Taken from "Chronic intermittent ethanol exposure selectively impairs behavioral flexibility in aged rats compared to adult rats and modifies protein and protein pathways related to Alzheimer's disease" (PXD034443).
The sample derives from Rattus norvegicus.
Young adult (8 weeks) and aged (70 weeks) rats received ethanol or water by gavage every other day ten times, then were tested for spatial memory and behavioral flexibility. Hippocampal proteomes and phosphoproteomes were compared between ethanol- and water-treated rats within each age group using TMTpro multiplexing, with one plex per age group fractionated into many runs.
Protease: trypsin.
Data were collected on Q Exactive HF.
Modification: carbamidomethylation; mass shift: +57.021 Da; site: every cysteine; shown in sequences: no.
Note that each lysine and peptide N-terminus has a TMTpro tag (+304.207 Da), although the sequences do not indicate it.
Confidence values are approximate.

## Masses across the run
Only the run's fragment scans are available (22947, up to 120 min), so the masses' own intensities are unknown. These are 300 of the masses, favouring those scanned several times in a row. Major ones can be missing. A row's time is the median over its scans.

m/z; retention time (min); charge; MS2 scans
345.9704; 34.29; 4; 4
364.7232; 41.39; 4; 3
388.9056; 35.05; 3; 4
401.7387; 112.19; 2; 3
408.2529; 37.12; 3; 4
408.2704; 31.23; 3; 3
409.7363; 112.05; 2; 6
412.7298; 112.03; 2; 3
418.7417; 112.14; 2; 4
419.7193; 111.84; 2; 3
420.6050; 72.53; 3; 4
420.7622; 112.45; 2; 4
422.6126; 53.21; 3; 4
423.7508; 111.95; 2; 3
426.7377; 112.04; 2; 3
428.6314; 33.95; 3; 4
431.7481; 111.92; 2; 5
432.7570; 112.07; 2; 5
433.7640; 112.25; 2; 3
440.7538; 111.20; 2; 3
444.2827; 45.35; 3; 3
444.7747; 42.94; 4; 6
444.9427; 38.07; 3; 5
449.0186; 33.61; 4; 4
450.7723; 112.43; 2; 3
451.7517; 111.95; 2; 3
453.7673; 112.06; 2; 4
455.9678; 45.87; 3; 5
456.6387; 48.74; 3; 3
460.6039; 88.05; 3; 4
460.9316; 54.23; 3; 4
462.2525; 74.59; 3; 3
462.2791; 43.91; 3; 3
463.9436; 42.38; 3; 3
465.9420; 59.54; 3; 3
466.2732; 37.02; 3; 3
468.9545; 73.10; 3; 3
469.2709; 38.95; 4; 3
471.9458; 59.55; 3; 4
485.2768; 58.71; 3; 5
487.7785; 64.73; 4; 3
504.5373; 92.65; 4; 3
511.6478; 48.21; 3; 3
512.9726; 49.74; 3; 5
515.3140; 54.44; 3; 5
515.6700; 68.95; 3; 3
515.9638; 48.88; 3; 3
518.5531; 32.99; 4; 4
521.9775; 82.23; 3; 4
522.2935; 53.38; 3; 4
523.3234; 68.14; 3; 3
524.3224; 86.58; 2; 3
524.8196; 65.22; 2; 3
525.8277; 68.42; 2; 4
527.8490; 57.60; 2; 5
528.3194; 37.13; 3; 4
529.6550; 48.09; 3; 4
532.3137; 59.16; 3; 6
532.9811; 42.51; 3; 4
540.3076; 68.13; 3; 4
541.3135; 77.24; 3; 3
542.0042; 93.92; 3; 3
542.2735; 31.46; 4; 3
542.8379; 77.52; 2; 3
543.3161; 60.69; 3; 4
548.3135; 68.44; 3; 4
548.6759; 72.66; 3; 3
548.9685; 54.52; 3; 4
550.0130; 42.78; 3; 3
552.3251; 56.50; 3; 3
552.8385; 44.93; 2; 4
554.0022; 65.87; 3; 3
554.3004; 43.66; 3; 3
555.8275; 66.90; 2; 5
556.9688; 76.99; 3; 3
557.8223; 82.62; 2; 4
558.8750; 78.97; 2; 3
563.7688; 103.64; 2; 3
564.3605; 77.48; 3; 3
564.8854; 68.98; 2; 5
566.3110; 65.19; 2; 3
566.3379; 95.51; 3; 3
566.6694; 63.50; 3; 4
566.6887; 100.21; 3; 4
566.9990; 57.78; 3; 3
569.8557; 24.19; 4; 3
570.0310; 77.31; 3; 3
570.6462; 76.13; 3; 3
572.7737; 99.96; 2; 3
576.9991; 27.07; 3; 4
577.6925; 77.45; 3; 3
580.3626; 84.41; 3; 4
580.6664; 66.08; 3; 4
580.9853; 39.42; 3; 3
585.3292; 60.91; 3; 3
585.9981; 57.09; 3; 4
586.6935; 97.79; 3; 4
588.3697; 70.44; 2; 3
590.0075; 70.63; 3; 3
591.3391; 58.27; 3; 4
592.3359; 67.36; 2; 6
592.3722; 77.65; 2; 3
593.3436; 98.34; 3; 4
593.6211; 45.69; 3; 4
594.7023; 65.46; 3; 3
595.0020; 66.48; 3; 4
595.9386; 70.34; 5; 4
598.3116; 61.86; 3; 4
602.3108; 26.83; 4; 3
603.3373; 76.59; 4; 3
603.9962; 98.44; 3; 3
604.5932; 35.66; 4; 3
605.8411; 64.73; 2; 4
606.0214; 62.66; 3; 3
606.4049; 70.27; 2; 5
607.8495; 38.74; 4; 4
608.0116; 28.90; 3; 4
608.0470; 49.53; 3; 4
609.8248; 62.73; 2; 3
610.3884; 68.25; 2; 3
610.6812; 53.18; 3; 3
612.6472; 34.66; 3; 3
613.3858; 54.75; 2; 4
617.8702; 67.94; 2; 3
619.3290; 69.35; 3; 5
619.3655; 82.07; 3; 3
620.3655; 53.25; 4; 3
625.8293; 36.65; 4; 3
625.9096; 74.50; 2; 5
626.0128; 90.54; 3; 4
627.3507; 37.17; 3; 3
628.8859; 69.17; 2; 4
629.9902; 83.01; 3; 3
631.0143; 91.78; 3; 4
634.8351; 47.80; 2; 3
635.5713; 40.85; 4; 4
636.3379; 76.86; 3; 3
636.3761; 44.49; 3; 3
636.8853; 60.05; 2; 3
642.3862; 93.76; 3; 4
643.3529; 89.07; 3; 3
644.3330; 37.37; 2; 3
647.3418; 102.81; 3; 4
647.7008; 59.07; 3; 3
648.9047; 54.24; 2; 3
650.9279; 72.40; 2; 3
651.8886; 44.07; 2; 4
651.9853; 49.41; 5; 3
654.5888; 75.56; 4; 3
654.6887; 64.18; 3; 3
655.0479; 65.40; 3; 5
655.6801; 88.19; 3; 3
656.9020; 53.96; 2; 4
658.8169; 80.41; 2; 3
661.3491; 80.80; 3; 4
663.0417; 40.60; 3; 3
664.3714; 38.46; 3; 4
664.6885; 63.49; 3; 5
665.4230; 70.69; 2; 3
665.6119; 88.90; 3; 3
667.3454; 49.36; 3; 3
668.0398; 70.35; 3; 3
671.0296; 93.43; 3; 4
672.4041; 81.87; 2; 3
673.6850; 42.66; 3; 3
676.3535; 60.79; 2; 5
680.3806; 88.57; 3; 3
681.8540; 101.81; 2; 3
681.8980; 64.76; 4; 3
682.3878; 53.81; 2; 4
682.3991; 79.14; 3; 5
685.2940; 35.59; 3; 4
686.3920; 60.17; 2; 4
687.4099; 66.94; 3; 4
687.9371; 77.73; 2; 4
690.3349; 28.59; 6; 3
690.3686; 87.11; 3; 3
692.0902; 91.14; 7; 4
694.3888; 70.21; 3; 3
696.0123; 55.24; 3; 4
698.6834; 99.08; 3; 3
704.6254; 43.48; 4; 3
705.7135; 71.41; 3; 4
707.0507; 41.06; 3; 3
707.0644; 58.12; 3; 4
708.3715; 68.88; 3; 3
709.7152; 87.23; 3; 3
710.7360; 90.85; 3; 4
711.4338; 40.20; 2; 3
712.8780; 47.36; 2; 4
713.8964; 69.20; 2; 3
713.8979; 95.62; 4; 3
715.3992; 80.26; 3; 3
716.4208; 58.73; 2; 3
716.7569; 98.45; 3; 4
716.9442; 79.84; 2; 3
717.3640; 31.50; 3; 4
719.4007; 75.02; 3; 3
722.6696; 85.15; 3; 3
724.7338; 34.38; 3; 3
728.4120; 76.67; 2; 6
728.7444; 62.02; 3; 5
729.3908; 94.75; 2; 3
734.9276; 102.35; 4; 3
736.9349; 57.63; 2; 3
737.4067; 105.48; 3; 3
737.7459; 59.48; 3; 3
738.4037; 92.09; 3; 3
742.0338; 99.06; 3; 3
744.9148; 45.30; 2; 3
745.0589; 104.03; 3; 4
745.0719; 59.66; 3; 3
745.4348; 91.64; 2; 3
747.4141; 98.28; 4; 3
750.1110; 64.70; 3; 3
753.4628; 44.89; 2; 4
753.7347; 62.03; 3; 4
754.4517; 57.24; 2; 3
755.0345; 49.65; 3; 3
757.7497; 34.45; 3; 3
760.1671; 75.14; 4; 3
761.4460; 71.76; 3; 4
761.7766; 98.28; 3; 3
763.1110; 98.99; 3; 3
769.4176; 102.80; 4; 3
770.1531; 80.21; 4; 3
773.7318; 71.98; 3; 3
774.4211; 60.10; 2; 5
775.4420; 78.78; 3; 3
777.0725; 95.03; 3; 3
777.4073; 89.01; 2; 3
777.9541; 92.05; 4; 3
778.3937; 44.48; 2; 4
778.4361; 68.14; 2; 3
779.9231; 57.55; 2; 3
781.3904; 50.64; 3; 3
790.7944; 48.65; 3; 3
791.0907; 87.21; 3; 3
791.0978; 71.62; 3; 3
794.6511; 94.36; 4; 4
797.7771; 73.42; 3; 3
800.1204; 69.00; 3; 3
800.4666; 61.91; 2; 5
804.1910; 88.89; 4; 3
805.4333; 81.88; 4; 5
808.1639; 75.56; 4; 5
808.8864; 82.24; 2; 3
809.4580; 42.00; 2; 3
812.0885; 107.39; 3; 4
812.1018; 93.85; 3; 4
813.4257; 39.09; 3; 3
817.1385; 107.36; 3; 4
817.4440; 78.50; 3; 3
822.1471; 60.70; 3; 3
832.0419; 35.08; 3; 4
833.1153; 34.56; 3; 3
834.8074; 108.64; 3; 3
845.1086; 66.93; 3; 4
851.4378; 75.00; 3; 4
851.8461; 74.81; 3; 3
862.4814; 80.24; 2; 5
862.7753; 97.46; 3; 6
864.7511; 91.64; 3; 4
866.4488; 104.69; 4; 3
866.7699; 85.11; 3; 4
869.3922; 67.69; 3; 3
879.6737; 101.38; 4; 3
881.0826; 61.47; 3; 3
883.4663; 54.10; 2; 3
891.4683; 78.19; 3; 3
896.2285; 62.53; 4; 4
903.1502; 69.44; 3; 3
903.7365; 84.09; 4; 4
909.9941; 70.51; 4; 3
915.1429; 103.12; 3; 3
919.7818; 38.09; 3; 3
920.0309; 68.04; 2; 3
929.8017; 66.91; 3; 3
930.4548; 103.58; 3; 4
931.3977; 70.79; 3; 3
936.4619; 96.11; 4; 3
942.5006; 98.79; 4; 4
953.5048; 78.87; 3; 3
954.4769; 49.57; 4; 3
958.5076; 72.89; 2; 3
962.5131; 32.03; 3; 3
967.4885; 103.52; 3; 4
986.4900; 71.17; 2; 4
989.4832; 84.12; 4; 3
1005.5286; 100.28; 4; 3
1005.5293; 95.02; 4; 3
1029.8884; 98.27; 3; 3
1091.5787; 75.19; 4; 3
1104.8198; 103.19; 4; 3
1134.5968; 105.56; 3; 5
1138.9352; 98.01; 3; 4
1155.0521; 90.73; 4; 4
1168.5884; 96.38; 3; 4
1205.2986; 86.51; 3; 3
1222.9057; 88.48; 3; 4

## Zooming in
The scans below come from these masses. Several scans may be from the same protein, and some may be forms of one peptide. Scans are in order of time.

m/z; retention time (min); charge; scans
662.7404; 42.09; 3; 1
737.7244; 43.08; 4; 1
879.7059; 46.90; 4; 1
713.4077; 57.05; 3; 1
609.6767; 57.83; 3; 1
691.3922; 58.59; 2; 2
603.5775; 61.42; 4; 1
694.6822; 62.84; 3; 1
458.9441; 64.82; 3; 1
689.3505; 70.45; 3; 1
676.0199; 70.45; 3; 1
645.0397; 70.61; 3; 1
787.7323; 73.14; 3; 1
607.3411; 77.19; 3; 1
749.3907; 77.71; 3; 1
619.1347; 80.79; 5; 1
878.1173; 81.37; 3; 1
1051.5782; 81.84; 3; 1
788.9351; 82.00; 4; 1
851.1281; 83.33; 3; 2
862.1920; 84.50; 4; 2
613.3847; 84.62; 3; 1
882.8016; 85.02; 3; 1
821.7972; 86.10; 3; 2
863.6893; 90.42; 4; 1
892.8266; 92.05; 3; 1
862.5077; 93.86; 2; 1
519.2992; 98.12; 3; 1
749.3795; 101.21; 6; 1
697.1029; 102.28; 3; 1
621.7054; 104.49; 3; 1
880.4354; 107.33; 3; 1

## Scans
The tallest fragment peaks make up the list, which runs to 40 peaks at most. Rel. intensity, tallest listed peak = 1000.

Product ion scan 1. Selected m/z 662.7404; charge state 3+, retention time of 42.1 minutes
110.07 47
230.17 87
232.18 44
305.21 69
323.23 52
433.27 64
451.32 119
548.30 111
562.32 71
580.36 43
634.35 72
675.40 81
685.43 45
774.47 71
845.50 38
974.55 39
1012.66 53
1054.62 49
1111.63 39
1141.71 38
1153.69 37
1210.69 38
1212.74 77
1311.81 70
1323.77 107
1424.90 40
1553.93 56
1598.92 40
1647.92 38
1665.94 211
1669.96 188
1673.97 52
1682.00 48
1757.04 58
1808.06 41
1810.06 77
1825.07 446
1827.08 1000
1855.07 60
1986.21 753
Interpreted peaks:
whole tag 305.21
b1 433.27
y1 451.32
b2 562.32
y2 580.36
b3 675.40
b4 774.47
b5 845.50
b6 974.55
y3 1012.66
y4 1141.71
y5 1212.74
y6 1311.81
y7 1424.90
y8 1553.93
precursor 1986.21
Best hit: QEIVAEKEK, probability 99%
From: Coronin (Coro1c, A6J220)

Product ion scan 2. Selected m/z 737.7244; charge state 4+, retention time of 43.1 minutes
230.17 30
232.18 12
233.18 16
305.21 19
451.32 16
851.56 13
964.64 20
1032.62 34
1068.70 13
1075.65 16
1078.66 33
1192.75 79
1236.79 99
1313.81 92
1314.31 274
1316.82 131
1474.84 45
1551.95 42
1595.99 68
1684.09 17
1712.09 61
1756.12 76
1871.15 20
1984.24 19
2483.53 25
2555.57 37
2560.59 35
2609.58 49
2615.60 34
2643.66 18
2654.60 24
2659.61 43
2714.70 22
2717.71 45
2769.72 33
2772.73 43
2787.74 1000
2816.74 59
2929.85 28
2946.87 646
Interpreted peaks:
whole tag 305.21
y1 451.32
b2 851.56
b3 964.64
y4 1068.70
b5 1192.75
y6 1236.79
a7 1684.09
b7 1712.09
y8 1756.12
y9 1871.15
y10 1984.24
Best hit: KNILDSKPAANKK, probability 90%
From: Coronin (Coro1c, A6J220)

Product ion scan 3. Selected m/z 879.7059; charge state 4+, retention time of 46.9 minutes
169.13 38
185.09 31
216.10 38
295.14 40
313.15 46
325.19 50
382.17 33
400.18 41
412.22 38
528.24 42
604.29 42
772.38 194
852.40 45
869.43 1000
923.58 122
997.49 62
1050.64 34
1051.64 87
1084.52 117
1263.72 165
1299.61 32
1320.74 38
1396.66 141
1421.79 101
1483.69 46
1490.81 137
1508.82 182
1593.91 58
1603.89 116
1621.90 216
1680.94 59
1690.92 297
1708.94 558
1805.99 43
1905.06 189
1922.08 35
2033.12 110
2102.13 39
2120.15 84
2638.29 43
Interpreted peaks:
internal SP 185.09
internal QS 216.10
internal QSP-H2O 295.14
internal QSP 313.15
internal PVQ 325.19
internal QSPS 400.18
internal SPVQ 412.22
internal PSQSQ 528.24
y5 604.29
y7 772.38
y8-NH3 852.40
y8 869.43
b3 923.58
y9 997.49
b4 1051.64
y10 1084.52
b6 1263.72
y12 1299.61
b7 1320.74
y13 1396.66
b8 1421.79
y14 1483.69
b9-H2O 1490.81
b9 1508.82
a10 1593.91
b10-H2O 1603.89
b10 1621.90
a11 1680.94
b11-H2O 1690.92
b11 1708.94
b12 1805.99
b13 1905.06
b14 2033.12
b15-H2O 2102.13
b15 2120.15
Best hit: AKDQPDGTSLSPVQSPSQSQPPAACTPR, probability 98%
From: Myosin phosphatase Rho interacting protein (Mprip, A0A0G2JUR5)

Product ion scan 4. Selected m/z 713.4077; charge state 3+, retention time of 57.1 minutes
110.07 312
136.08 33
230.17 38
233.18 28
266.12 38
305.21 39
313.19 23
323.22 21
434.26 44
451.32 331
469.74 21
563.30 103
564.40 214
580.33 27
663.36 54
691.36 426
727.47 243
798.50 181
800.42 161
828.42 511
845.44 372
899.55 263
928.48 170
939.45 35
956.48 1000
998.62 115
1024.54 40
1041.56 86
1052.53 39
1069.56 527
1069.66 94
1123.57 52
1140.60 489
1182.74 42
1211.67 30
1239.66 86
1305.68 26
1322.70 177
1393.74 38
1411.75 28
Interpreted peaks:
imm(H) 110.07
imm(Y) 136.08
internal QH 266.12
whole tag 305.21
internal QLA 313.19
b1 434.26
y1 451.32
b5-H2O++ 469.74
b2 563.30
y2 564.40
a3 663.36
b3 691.36
y3 727.47
y4 798.50
a4 800.42
b4 828.42
y5 899.55
a5 928.48
b5-NH3 939.45
b5 956.48
y6 998.62
a6 1041.56
b6-NH3 1052.53
b6 1069.56
y7 1069.66
b7-NH3 1123.57
b7 1140.60
y8 1182.74
a8 1211.67
b8 1239.66
b9-H2O 1322.70
b10-H2O 1393.74
b10 1411.75
Best hit: EEQHQLAVTAYIK, probability 99%
From: Eukaryotic translation initiation factor 3 subunit A (Eif3a, Q1JU68)

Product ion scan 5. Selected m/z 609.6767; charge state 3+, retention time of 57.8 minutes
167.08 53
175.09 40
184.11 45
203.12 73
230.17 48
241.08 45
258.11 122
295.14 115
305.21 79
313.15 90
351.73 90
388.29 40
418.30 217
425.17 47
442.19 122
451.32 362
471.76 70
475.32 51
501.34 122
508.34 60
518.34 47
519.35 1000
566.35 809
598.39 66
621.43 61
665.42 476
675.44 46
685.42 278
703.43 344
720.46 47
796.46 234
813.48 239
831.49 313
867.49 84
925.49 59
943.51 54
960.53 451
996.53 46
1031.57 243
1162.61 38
Interpreted peaks:
internal QE 258.11
internal PSQ-H2O 295.14
whole tag 305.21
internal PSQ 313.15
b1 418.30
internal PSQE 442.19
y1 451.32
b2-H2O 501.34
b2 519.35
y2 566.35
b3-H2O 598.39
y3 665.42
a4 675.44
b4-H2O 685.42
b4 703.43
y4 796.46
b5-H2O 813.48
b5 831.49
y5 867.49
b6-NH3 943.51
b6 960.53
y6 996.53
b7 1031.57
b8 1162.61
Best hit: LTPSQEAMVDK, probability 99%
From: Ryanodine receptor 2 (Ryr2, B0LPN4)

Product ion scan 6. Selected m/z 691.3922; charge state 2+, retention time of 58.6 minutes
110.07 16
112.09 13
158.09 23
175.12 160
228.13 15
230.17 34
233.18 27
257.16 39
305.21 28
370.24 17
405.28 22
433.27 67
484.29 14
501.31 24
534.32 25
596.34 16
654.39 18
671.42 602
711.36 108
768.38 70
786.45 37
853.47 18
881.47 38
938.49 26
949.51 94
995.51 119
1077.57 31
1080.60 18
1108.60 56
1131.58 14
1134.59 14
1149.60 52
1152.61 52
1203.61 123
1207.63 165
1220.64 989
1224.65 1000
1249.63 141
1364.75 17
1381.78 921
Interpreted peaks:
imm(R-NH3) 112.09
y1-NH3 158.09
y1 175.12
internal GIG 228.13
y2-NH3 257.16
whole tag 305.21
y3-NH3 370.24
a1 405.28
b1 433.27
y5-NH3 484.29
y5 501.31
b2 596.34
y7-NH3 654.39
y7 671.42
b3 711.36
b4 768.38
y8 786.45
a5 853.47
b5 881.47
b6 938.49
y9 949.51
b7 995.51
a8 1080.60
b8 1108.60
precursor 1381.78
Best hit: QYDGIGGLVR, probability 99%
From: Ryanodine receptor 2 (Ryr2, B0LPN4)

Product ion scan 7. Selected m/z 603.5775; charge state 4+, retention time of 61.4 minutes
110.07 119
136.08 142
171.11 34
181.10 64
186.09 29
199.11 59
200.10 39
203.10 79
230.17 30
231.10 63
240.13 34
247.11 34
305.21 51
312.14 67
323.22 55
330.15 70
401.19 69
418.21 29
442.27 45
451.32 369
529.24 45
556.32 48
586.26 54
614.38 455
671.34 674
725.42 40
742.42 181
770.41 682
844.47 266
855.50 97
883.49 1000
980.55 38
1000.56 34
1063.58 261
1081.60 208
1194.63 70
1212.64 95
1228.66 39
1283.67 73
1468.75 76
Interpreted peaks:
imm(H) 110.07
imm(Y) 136.08
internal PT-CO 171.11
internal PT-H2O 181.10
internal QG 186.09
internal PT 199.11
internal AQ 200.10
internal TE-CO 203.10
internal TE 231.10
whole tag 305.21
internal PTM-H2O 312.14
internal PTM 330.15
internal PTMA 401.19
b1 442.27
y1 451.32
internal PTMAQ 529.24
b2 556.32
internal PTMAQG 586.26
y2 614.38
b3 671.34
y3-H2O 725.42
a4 742.42
b4 770.41
y4 844.47
a5 855.50
b5 883.49
b6 980.55
y6 1000.56
b7-H2O 1063.58
b7 1081.60
b8-H2O 1194.63
b8 1212.64
b9 1283.67
b11 1468.75
Best hit: HNDVIPTMAQGVTEYK, probability 99%
From: [Pyruvate dehydrogenase (acetyl-transferring)] kinase isozyme 1, mitochondrial (Pdk1, Q63065)

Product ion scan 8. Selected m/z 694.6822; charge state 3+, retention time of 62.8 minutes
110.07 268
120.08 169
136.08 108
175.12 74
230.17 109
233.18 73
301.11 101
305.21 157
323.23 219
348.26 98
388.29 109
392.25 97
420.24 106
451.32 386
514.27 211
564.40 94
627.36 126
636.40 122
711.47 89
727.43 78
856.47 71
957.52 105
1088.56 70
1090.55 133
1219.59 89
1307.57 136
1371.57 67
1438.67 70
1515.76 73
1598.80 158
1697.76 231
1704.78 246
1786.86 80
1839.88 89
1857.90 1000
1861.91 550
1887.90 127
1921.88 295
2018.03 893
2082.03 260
Interpreted peaks:
imm(F) 120.08
imm(Y) 136.08
whole tag 305.21
a1 392.25
b1 420.24
y1 451.32
y2 564.40
y3 711.47
b10-CH4SO 1307.57
b10 1371.57
y11 1515.76
y12-CH4SO 1598.80
precursor 2082.03
Best hit: DM(ox)GGYSTTTDFIK and a sodium ion in place of a proton (+21.982 Da), position not fixed by the fragments, probability 40%
From: Isocitrate dehydrogenase [NAD] subunit beta, mitochondrial (Idh3B, Q68FX0), if the peptide is right

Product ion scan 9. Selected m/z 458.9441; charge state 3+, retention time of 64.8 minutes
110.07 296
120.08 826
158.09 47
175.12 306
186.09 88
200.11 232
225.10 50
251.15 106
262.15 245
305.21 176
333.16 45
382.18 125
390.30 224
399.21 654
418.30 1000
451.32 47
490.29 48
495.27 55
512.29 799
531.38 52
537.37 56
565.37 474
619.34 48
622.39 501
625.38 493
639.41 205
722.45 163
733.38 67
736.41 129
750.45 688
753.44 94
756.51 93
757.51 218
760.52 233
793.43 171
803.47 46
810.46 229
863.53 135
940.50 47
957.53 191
Interpreted peaks:
imm(H) 110.07
imm(F) 120.08
y1-NH3 158.09
y1 175.12
internal GQ 186.09
y3++ 200.11
internal HS 225.10
internal LH 251.15
y2 262.15
whole tag 305.21
internal FGQ 333.16
y3-NH3 382.18
a1 390.30
y3 399.21
b1 418.30
y4-NH3 495.27
y4 512.29
a2 537.37
b2 565.37
b3 622.39
y5 625.38
a4 722.45
y6-NH3 736.41
b4 750.45
y6 753.44
y7-NH3 793.43
y7 810.46
b5 863.53
y8-NH3 940.50
y8 957.53
Best hit: LFGQLLHSR, probability 99%
From: Plexin-A3 (Plxna3, D3ZPX4)

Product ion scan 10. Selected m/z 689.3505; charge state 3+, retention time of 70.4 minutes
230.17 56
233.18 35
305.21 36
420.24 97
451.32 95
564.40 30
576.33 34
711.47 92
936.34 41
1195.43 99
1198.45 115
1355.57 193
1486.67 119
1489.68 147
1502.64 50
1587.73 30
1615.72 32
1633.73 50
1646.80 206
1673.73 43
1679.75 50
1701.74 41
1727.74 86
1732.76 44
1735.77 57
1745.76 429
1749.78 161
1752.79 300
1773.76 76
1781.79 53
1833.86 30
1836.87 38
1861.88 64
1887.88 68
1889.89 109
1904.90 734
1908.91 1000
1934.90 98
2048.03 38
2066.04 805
Interpreted peaks:
whole tag 305.21
b1 420.24
y1 451.32
y2 564.40
y3 711.47
b10 1355.57
b11 1502.64
a12 1587.73
b12 1615.72
y12 1646.80
precursor 2066.04
Best hit: DMGGYSTTTDFIK with a sodium ion in place of a proton (+21.982 Da); the site is not settled, probability 35%
From: Isocitrate dehydrogenase [NAD] subunit beta, mitochondrial (Idh3B, Q68FX0), if the peptide is right

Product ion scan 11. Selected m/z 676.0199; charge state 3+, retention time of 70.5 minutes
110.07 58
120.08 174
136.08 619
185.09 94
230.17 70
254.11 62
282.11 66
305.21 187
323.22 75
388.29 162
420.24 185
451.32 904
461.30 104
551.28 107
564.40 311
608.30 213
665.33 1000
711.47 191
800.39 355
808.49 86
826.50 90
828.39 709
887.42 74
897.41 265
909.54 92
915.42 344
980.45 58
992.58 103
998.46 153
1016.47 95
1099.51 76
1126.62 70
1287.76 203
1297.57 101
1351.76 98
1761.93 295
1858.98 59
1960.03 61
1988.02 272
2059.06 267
Interpreted peaks:
imm(F) 120.08
imm(Y) 136.08
internal TT(-h2o) 185.09
whole tag 305.21
b1 420.24
y1 451.32
b2 551.28
y2 564.40
b3 608.30
b4 665.33
y3 711.47
a5 800.39
y4-H2O 808.49
y4 826.50
b5 828.39
a6 887.42
b6-H2O 897.41
y5 909.54
b6 915.42
y6-H2O 992.58
b7-H2O 998.46
b7 1016.47
b8-H2O 1099.51
b10-H2O 1297.57
Best hit: DMGGYSTTT(-h2o)DFIK, probability 60% or DMGGYSTT(-h2o)TDFIK, probability 20% or DMGGYSTTTD(-h2o)FIK, probability 5% or DMGGYST(-h2o)TTDFIK, probability 5%
These differ only in where the modification sits.
From: Isocitrate dehydrogenase [NAD] subunit beta, mitochondrial (Idh3B, Q68FX0)

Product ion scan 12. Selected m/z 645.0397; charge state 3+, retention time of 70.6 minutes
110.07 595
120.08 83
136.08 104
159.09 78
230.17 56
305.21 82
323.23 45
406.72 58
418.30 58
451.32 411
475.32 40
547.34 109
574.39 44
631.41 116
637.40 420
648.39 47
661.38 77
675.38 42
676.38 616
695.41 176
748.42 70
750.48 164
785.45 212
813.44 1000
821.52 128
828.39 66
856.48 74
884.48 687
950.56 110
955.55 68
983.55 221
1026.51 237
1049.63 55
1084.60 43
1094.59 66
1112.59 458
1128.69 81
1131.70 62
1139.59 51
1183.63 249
Interpreted peaks:
imm(H) 110.07
imm(W) 159.09
whole tag 305.21
b1 418.30
y1 451.32
b2 547.34
y2 637.40
a3 648.39
b3 676.38
y3 750.48
a4 785.45
b4 813.44
y4 821.52
a5 856.48
b5 884.48
y5 950.56
a6 955.55
b6 983.55
y6 1049.63
a7 1084.60
b7-H2O 1094.59
b7 1112.59
b8 1183.63
Best hit: LEEHAVEALWK, probability 99%
From: Tuberin (Tsc2, P49816)

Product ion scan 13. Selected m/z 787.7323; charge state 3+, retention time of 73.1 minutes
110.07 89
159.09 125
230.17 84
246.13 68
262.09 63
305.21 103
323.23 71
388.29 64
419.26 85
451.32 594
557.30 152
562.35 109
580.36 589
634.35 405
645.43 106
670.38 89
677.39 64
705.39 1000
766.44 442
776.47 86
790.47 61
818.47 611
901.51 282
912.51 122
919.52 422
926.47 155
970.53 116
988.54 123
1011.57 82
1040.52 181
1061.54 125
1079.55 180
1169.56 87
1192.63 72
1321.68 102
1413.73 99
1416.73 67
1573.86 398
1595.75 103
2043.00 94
Interpreted peaks:
imm(W) 159.09
internal TC 262.09
whole tag 305.21
b1 419.26
y1 451.32
y2-H2O 562.35
y2 580.36
b3 634.35
a4 677.39
b4 705.39
y3 766.44
a5 790.47
b5 818.47
b6-H2O 901.51
b6 919.52
y4 926.47
y5 1040.52
b7-H2O 1061.54
b7 1079.55
y6 1169.56
b8 1192.63
b9 1321.68
b11 1595.75
Best hit: NSQALTCLENCWEK, probability 99%
From: Myosin phosphatase Rho interacting protein (Mprip, A0A0G2JUR5)

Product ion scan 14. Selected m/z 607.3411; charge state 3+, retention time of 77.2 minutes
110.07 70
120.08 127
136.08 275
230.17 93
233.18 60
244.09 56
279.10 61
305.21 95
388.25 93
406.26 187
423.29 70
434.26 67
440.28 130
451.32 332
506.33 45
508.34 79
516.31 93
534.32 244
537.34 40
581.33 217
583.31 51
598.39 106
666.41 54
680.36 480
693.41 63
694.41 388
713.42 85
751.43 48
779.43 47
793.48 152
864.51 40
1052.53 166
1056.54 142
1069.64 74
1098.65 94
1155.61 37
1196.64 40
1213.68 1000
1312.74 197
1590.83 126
Interpreted peaks:
imm(F) 120.08
internal GGE 244.09
whole tag 305.21
a1 406.26
b1 434.26
y1 451.32
b2 581.33
y2 598.39
a3 666.41
b3 694.41
y3 713.42
b4 793.48
b5 864.51
Best hit: EFLVAGGEDFK, probability 99%
From: Serine-threonine kinase receptor-associated protein (Strap, Q5XIG8)

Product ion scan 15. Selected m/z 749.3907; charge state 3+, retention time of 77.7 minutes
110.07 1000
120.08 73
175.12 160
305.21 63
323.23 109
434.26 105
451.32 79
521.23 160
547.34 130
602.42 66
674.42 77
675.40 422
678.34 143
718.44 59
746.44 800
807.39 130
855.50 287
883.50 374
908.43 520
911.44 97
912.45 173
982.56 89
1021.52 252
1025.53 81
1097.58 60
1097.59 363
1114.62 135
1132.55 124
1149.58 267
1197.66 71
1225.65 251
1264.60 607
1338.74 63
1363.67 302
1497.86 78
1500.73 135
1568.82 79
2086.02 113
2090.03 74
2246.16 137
Interpreted peaks:
imm(H) 110.07
y1 175.12
whole tag 305.21
b1 434.26
b2 547.34
b3 675.40
y6 678.34
a4 718.44
b4 746.44
y7 807.39
a5 855.50
b5 883.50
y8 908.43
b6 982.56
y9 1021.52
b7 1097.59
y10-NH3 1132.55
y10 1149.58
a8 1197.66
b8 1225.65
y11 1264.60
b9 1338.74
y12 1363.67
y13 1500.73
b11 1568.82
precursor 2246.16
Best hit: ELQAHVDQITEMAAVMR, probability 99%
From: FGFR1 oncogene partner 2 homolog (Fgfr1op2, Q6TA25)

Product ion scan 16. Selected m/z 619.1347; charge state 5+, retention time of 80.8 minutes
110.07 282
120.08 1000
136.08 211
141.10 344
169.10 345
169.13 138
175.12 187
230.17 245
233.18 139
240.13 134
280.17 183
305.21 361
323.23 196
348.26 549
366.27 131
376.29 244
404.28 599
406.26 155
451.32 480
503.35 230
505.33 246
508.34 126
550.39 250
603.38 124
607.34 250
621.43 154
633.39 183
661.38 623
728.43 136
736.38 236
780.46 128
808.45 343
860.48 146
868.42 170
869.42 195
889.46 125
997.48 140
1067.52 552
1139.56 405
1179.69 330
Interpreted peaks:
imm(H) 110.07
imm(F) 120.08
whole tag 305.21
a1 376.29
b1 404.28
y1 451.32
a2 505.33
y2 550.39
y3 621.43
a4 633.39
b4 661.38
a5 780.46
b5 808.45
Best hit: VEGAFPVTM(ox)LPGDGVGPELM(ox)HAVK, probability 90%
From: Isocitrate dehydrogenase [NAD] subunit beta, mitochondrial (Idh3B, Q68FX0)

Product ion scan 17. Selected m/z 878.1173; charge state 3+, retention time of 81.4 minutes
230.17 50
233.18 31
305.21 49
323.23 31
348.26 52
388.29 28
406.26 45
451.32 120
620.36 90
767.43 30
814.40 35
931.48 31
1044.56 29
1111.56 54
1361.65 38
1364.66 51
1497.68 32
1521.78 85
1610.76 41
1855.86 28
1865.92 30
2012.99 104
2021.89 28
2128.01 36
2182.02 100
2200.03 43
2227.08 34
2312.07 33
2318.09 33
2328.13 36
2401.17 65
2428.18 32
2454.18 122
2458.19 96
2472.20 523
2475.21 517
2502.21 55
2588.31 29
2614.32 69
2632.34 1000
Interpreted peaks: -
Best hit: no reliable match

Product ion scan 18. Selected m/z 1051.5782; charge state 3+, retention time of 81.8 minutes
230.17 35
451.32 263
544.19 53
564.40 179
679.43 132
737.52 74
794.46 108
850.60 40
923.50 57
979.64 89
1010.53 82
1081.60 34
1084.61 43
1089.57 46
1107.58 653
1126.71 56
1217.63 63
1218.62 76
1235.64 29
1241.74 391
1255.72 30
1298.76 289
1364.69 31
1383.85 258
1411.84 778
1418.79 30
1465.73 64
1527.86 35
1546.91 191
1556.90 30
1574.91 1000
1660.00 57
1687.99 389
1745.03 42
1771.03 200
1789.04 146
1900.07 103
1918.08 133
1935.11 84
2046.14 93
Interpreted peaks:
y1 451.32
internal PSEDD 544.19
y2 564.40
y3 679.43
b1 737.52
y4 794.46
b2 850.60
y5 923.50
b3 979.64
y6 1010.53
y7-H2O 1089.57
y7 1107.58
b4 1126.71
y8-H2O 1217.63
y8-NH3 1218.62
y8 1235.64
b5 1241.74
b6 1298.76
y9 1364.69
a7 1383.85
b7 1411.84
y10 1465.73
a8 1546.91
b8-H2O 1556.90
b8 1574.91
a9 1660.00
b9 1687.99
b10-H2O 1771.03
b10 1789.04
b11-H2O 1900.07
b11 1918.08
b12 2046.14
Best hit: KLEFDGLYITEQPSEDDIK, probability 99%
From: Ryanodine receptor 2 (Ryr2, B0LPN4)

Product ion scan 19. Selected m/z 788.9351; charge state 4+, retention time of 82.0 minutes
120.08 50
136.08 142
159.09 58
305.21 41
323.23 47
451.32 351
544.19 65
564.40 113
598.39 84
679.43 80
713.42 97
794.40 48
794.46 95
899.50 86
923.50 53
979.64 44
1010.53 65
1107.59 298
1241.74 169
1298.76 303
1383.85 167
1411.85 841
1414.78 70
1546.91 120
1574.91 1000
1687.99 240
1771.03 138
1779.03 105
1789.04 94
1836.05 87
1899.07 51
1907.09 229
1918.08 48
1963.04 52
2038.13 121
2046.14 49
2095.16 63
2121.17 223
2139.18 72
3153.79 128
The same neutral mass as scan 18, in a different charge state and at about the same time. Shared peaks include that scan's b12, y1, y2, y3, y4, y5, y6 and y7.
Interpreted peaks:
imm(F) 120.08
imm(Y) 136.08
whole tag 305.21
y1 451.32
internal PSEDD 544.19
y2 564.40
y3 679.43
y4 794.46
y5 923.50
b3 979.64
y6 1010.53
y7 1107.59
b5 1241.74
b6 1298.76
a7 1383.85
b7 1411.85
a8 1546.91
b8 1574.91
b9 1687.99
b10-H2O 1771.03
b10 1789.04
b11 1918.08
b12 2046.14
Best hit: KLEFDGLYITEQPSEDDIK, probability 99%
From: Ryanodine receptor 2 (Ryr2, B0LPN4)

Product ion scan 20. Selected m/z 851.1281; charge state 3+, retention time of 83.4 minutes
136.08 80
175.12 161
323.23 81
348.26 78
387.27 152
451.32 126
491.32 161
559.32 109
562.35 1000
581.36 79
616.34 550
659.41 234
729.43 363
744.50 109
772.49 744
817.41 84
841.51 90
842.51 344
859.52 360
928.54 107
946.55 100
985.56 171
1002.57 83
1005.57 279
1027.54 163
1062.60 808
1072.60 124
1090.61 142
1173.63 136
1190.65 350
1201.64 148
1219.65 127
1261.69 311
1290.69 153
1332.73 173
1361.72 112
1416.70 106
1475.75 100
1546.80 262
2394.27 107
Interpreted peaks:
imm(Y) 136.08
y1 175.12
y3 387.27
b2 491.32
y5 559.32
b3 562.35
y6 616.34
b4 659.41
y7 729.43
a5 744.50
b5 772.49
b6-H2O 841.51
y8 842.51
b6 859.52
b7-H2O 928.54
b7 946.55
b8-H2O 985.56
y9 1005.57
y10 1062.60
b9-H2O 1072.60
b9 1090.61
y11-NH3 1173.63
y11 1190.65
b10-H2O 1201.64
b10 1219.65
y12 1261.69
b11 1290.69
y13 1332.73
b12 1361.72
b14 1546.80
Best hit: SVAPISSGSEAAQGYLIGGDVLR, probability 99%
From: Ryanodine receptor 2 (Ryr2, B0LPN4)

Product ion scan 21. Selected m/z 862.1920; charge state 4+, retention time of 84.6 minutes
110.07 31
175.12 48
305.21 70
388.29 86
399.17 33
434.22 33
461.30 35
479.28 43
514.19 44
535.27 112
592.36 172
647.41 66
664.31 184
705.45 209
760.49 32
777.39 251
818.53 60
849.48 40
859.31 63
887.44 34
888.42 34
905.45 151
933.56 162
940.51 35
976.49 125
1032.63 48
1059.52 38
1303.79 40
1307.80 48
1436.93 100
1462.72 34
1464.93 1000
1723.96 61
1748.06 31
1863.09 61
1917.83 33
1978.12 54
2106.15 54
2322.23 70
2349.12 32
Interpreted peaks:
y1 175.12
whole tag 305.21
internal PWD 399.17
y3 434.22
b2 479.28
internal PWDD 514.19
y4 535.27
b3 592.36
internal DVK 647.41
y5 664.31
b4 705.45
internal LDVK 760.49
y6 777.39
b5 818.53
y7-H2O 887.44
y7-NH3 888.42
y7 905.45
b6 933.56
y8 976.49
b7 1032.63
y9-CH4SO 1059.52
a8 1436.93
b8 1464.93
b10 1748.06
b11 1863.09
y16-CH4SO 1917.83
b12 1978.12
Best hit: SSILLDVKPWDDETDM(ox)AQLETCVR, probability 99%
From: Pyrroline-5-carboxylate reductase 3 (Pycr3, A0A8I5Y6S6)

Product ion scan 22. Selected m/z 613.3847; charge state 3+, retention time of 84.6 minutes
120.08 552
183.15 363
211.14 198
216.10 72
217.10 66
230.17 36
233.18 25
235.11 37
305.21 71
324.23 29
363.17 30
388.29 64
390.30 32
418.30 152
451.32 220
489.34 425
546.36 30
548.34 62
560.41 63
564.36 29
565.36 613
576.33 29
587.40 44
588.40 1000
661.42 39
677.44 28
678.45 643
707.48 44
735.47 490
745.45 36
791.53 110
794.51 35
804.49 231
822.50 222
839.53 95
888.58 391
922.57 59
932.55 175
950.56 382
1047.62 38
Interpreted peaks:
imm(F) 120.08
internal PI-CO 183.15
internal PI 211.14
internal SQ 216.10
internal FS-H2O 217.10
internal FS 235.11
whole tag 305.21
internal PII 324.23
internal FSQ 363.17
a1 390.30
b1 418.30
y1 451.32
b2 489.34
y2-NH3 548.34
a3 560.41
y2 565.36
b3 588.40
y3-NH3 661.42
y3 678.45
a4 707.48
b4 735.47
y4 791.53
a5 794.51
b5-H2O 804.49
b5 822.50
y5 888.58
a6 922.57
b6-H2O 932.55
b6 950.56
b7 1047.62
Best hit: LAVFSQPIINK, probability 99%
From: Ryanodine receptor 2 (Ryr2, B0LPN4)

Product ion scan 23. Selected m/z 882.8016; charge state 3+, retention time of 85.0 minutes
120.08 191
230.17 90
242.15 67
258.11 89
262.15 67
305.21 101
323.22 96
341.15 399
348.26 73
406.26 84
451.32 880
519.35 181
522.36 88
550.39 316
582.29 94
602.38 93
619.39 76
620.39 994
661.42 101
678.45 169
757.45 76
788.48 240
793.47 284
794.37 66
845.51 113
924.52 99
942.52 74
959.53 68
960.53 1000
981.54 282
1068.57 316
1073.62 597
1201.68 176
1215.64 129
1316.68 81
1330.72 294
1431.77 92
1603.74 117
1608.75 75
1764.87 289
Interpreted peaks:
imm(F) 120.08
internal LQ 242.15
internal QE 258.11
whole tag 305.21
internal PAGD 341.15
b1 406.26
y1 451.32
b2 519.35
y2 550.39
internal PAGDLQ 582.29
b3-H2O 602.38
b3 620.39
y3-NH3 661.42
y3 678.45
b5 788.48
y4 793.47
b6 845.51
y5 924.52
b7-H2O 942.52
b7 960.53
y6 981.54
y7 1068.57
b8 1073.62
b9 1201.68
y8 1215.64
y9 1316.68
b10 1330.72
b11 1431.77
Best hit: TLTPAGDLQETFSGMDQVK, probability 99%
From: Presequence protease, mitochondrial (Pitrm1, A0A0G2K6D5)

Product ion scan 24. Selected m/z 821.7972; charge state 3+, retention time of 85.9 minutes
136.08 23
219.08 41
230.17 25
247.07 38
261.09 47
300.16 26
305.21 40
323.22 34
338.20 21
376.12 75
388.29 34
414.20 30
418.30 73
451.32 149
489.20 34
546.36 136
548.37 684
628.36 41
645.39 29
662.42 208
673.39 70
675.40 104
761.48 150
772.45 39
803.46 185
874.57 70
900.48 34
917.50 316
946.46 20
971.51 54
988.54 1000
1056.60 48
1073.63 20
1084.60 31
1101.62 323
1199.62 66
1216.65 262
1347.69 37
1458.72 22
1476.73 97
Interpreted peaks:
internal DM-CO 219.08
internal DM 247.07
internal ME 261.09
internal AID 300.16
whole tag 305.21
internal DME 376.12
internal NAID 414.20
b1 418.30
y1 451.32
internal IDME 489.20
b2 546.36
y2 548.37
y3-NH3 645.39
y3 662.42
b3 675.40
y4 761.48
b4 803.46
y5 874.57
b5-NH3 900.48
b5 917.50
b6-NH3 971.51
b6 988.54
a7 1073.63
b7-NH3 1084.60
b7 1101.62
b8-NH3 1199.62
b8 1216.65
b9 1347.69
b10-H2O 1458.72
b10 1476.73
Best hit: LQEQNAIDMEIIVNPK, probability 99%
From: UTP--glucose-1-phosphate uridylyltransferase (Ugp2, A0A9K3Y8H8)

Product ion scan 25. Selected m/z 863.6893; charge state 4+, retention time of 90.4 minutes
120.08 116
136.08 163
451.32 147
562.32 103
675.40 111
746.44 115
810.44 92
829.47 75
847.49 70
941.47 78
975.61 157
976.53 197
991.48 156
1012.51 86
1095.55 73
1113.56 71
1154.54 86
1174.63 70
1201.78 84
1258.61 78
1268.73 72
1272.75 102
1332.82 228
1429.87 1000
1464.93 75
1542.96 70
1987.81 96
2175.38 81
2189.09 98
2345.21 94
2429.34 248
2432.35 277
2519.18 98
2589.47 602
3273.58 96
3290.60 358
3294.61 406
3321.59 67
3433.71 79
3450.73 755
Interpreted peaks: -
Best hit: no reliable match

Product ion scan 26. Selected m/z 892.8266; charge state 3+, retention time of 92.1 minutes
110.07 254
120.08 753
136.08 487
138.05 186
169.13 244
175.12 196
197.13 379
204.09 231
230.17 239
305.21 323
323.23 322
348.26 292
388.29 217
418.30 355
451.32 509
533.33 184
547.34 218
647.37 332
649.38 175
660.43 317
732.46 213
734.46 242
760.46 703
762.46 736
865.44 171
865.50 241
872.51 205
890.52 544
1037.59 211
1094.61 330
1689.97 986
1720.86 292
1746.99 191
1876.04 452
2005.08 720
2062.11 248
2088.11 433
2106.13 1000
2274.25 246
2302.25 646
Interpreted peaks:
imm(F) 120.08
imm(Y) 136.08
internal PV-CO 169.13
internal PV 197.13
whole tag 305.21
b2 547.34
b3 660.43
b5-H2O 872.51
b5 890.52
b6 1037.59
b7 1094.61
b9 1689.97
b10 1746.99
b11 1876.04
b12 2005.08
b13-H2O 2088.11
b13 2106.13
a15 2274.25
b15 2302.25
Best hit: ELLTEFGYKGEETPVIVGS, probability 90% or LELTEFGYKGEETPVIVGS, probability 5%
The order of two neighbouring residues is in doubt.
From: Elongation factor Tu, mitochondrial (Tufm, P85834)

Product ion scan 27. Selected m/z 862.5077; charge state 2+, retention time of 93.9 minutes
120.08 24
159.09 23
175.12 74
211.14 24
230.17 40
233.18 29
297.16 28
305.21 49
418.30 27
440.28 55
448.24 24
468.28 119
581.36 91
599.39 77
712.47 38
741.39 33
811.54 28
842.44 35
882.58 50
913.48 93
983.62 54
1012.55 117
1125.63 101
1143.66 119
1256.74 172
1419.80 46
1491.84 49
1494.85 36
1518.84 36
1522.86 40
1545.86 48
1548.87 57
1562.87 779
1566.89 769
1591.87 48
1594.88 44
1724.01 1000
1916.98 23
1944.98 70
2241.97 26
Interpreted peaks:
y1 175.12
whole tag 305.21
a1 440.28
b1 468.28
b2 581.36
y5 599.39
y6 712.47
b3 741.39
y7 811.54
b4 842.44
y8 882.58
b5 913.48
y9 983.62
b6 1012.55
b7 1125.63
y10 1143.66
y11 1256.74
precursor 1724.01
Best hit: YLCTAVLPLLTR, probability 99%
From: Ryanodine receptor 2 (Ryr2, B0LPN4)

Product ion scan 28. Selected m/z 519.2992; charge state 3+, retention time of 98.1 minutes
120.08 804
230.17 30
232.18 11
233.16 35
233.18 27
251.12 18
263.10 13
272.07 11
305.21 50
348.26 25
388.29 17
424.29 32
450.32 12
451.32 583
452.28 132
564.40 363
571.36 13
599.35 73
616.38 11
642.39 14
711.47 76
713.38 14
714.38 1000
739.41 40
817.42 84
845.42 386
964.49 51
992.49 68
Interpreted peaks:
imm(F) 120.08
internal FD 263.10
whole tag 305.21
a1 424.29
y1 451.32
b1 452.28
y2 564.40
a2 571.36
b2 599.35
y3 711.47
b3 714.38
a4 817.42
b4 845.42
a5 964.49
b5 992.49
Best hit: FFDMFLK, probability 99%
From: Ryanodine receptor 2 (Ryr2, B0LPN4) (or a close relative)

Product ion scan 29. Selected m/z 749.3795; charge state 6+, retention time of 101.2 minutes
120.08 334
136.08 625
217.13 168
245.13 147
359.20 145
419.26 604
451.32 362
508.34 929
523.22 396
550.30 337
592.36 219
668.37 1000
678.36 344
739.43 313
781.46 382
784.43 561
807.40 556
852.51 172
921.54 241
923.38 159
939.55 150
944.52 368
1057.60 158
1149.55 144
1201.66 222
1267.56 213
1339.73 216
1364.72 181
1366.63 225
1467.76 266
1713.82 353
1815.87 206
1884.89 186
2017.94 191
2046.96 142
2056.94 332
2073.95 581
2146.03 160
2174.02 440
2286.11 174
Interpreted peaks:
imm(F) 120.08
imm(Y) 136.08
internal PF-CO 217.13
internal PF 245.13
b1 419.26
y1 451.32
y2 508.34
internal PFYD 523.22
b2 550.30
y3 668.37
b3 678.36
y4 781.46
b4 807.40
y5 944.52
y6 1057.60
b8 1201.66
b10 1467.76
b12 1713.82
b14-NH3 1884.89
b16-NH3 2056.94
b16 2073.95
b18 2286.11
Best hit: NMQEPIALHEMDTSN(deam)GVLLPFYDPDTSIIYLCGK, probability 90%
From: Coronin (Coro1c, A6J220)

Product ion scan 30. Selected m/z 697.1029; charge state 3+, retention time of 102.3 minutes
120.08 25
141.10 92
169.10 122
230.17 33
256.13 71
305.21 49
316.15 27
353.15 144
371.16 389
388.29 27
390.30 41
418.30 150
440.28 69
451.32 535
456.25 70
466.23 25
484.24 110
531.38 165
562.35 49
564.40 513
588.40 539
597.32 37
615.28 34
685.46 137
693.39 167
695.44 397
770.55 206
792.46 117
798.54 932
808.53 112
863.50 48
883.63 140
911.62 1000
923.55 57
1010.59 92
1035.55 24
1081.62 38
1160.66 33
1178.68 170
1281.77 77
Interpreted peaks:
internal PA-CO 141.10
internal PA 169.10
internal PAS 256.13
whole tag 305.21
internal SDL 316.15
internal PASD 371.16
a1 390.30
b1 418.30
y1 451.32
internal PASDL 484.24
b2 531.38
y2 564.40
b3 588.40
internal PASDLM 615.28
b4 685.46
y3 695.44
a5 770.55
b5 798.54
y4 808.53
a6 883.63
b6 911.62
y5 923.55
y6 1010.59
y7 1081.62
y8-H2O 1160.66
y8 1178.68
b10 1281.77
Best hit: LLGPLLPASDLMLK, probability 99%
From: Glucocorticoid-induced transcript 1 protein (Glcci1, A0A0G2JU60)

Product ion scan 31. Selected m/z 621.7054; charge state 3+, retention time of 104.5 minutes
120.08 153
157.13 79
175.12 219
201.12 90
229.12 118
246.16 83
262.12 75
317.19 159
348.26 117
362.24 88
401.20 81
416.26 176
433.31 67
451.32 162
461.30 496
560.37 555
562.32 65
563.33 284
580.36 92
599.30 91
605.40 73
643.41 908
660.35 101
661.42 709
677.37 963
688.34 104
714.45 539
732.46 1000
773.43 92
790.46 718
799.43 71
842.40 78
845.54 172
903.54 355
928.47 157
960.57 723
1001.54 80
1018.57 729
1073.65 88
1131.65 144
Interpreted peaks:
imm(F) 120.08
y1 175.12
internal VT 201.12
internal ID 229.12
y2 246.16
internal NF 262.12
y3 317.19
b1 362.24
internal TAID 401.20
y4 416.26
a2 433.31
b2 461.30
b3 560.37
y5 563.33
b4-H2O 643.41
y6-NH3 660.35
b4 661.42
y6 677.37
b5-H2O 714.45
b5 732.46
y7-NH3 773.43
y7 790.46
b6 845.54
y8 903.54
b7 960.57
y9-NH3 1001.54
y9 1018.57
b8 1073.65
y10 1131.65
Best hit: GVVTAIDLLNFVAAR, probability 99%
From: Cystathionine beta-synthase (Cbs, P32232)

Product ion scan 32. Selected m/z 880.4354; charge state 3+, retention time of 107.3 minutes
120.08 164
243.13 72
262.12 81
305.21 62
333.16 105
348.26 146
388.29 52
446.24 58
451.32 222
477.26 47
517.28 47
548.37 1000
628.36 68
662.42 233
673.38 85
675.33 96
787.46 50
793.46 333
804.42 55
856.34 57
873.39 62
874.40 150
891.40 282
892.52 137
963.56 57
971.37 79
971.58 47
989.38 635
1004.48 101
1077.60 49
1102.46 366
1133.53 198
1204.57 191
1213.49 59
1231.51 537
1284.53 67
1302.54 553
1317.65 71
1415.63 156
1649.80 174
Interpreted peaks: -
Best hit: no peptide assigned

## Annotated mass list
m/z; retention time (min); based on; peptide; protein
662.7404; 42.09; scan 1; QEIVAEKEK; Coro1c
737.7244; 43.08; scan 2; KNILDSKPAANKK; Coro1c
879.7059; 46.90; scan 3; AKDQPDGTSLSPVQSPSQSQPPAACTPR; Mprip
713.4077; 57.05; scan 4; EEQHQLAVTAYIK; Eif3a
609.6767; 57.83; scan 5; LTPSQEAMVDK; Ryr2
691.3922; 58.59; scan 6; QYDGIGGLVR; Ryr2
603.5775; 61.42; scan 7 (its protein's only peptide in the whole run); HNDVIPTMAQGVTEYK; Pdk1 (rests on one peptide)
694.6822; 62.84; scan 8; DM(ox)GGYSTTTDFIK and a sodium ion in place of a proton (+21.982 Da), position not fixed by the fragments (only a guess); Idh3B, if the peptide is right
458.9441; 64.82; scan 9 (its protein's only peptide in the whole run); LFGQLLHSR; Plxna3 (rests on one peptide)
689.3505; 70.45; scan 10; DMGGYSTTTDFIK + a sodium ion in place of a proton (+21.982 Da) (site open) (only a guess); Idh3B, if the peptide is right
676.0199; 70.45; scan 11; DMGGYSTTT(-h2o)DFIK (site uncertain); Idh3B
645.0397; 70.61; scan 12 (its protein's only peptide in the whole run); LEEHAVEALWK; Tsc2 (rests on one peptide)
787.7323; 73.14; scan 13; NSQALTCLENCWEK; Mprip
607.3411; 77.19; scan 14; EFLVAGGEDFK; Strap
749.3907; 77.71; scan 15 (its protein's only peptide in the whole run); ELQAHVDQITEMAAVMR; Fgfr1op2 (rests on one peptide)
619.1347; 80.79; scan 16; VEGAFPVTM(ox)LPGDGVGPELM(ox)HAVK; Idh3B
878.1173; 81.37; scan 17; not assigned; -
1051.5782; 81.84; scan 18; KLEFDGLYITEQPSEDDIK; Ryr2
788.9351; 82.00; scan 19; KLEFDGLYITEQPSEDDIK; Ryr2
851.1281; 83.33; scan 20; SVAPISSGSEAAQGYLIGGDVLR; Ryr2
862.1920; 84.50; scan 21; SSILLDVKPWDDETDM(ox)AQLETCVR; Pycr3
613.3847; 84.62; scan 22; LAVFSQPIINK; Ryr2
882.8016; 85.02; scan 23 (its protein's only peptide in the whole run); TLTPAGDLQETFSGMDQVK; Pitrm1 (rests on one peptide)
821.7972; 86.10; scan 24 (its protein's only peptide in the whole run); LQEQNAIDMEIIVNPK; Ugp2 (rests on one peptide)
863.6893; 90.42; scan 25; not assigned; -
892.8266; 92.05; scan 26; ELLTEFGYKGEETPVIVGS; Tufm
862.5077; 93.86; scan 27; YLCTAVLPLLTR; Ryr2
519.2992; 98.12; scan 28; FFDMFLK; Ryr2 (or a close relative)
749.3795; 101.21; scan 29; NMQEPIALHEMDTSN(deam)GVLLPFYDPDTSIIYLCGK; Coro1c
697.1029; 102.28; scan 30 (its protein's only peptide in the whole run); LLGPLLPASDLMLK; Glcci1 (rests on one peptide)
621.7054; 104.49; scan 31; GVVTAIDLLNFVAAR; Cbs
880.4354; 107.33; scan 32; not assigned; -

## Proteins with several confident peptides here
- Scans 1, 2 and 29: 3 peptides of Coronin (Coro1c, A6J220). These scans cover residues 206-214, 252-285 and 407-419 of its 474 residues.
- Scans 3 and 13: 2 peptides of Myosin phosphatase Rho interacting protein (Mprip, A0A0G2JUR5). These scans cover residues 216-243 and 1471-1484 of its 2428 residues.
- Scans 5, 6, 18, 19, 20, 22, 27 and 28: 7 peptides of Ryanodine receptor 2 (Ryr2, B0LPN4). These scans cover residues 206-228, 981-991, 2083-2092, 2511-2522, 3291-3301, 4004-4010 and 4597-4615 of its 4955 residues. 1 of the peptides could also come from a close relative.
- Scans 11 and 16: 2 peptides of Isocitrate dehydrogenase [NAD] subunit beta, mitochondrial (Idh3B, Q68FX0). These scans cover residues 45-68 and 362-374 of its 385 residues. Scans 8 and 10 may belong here too.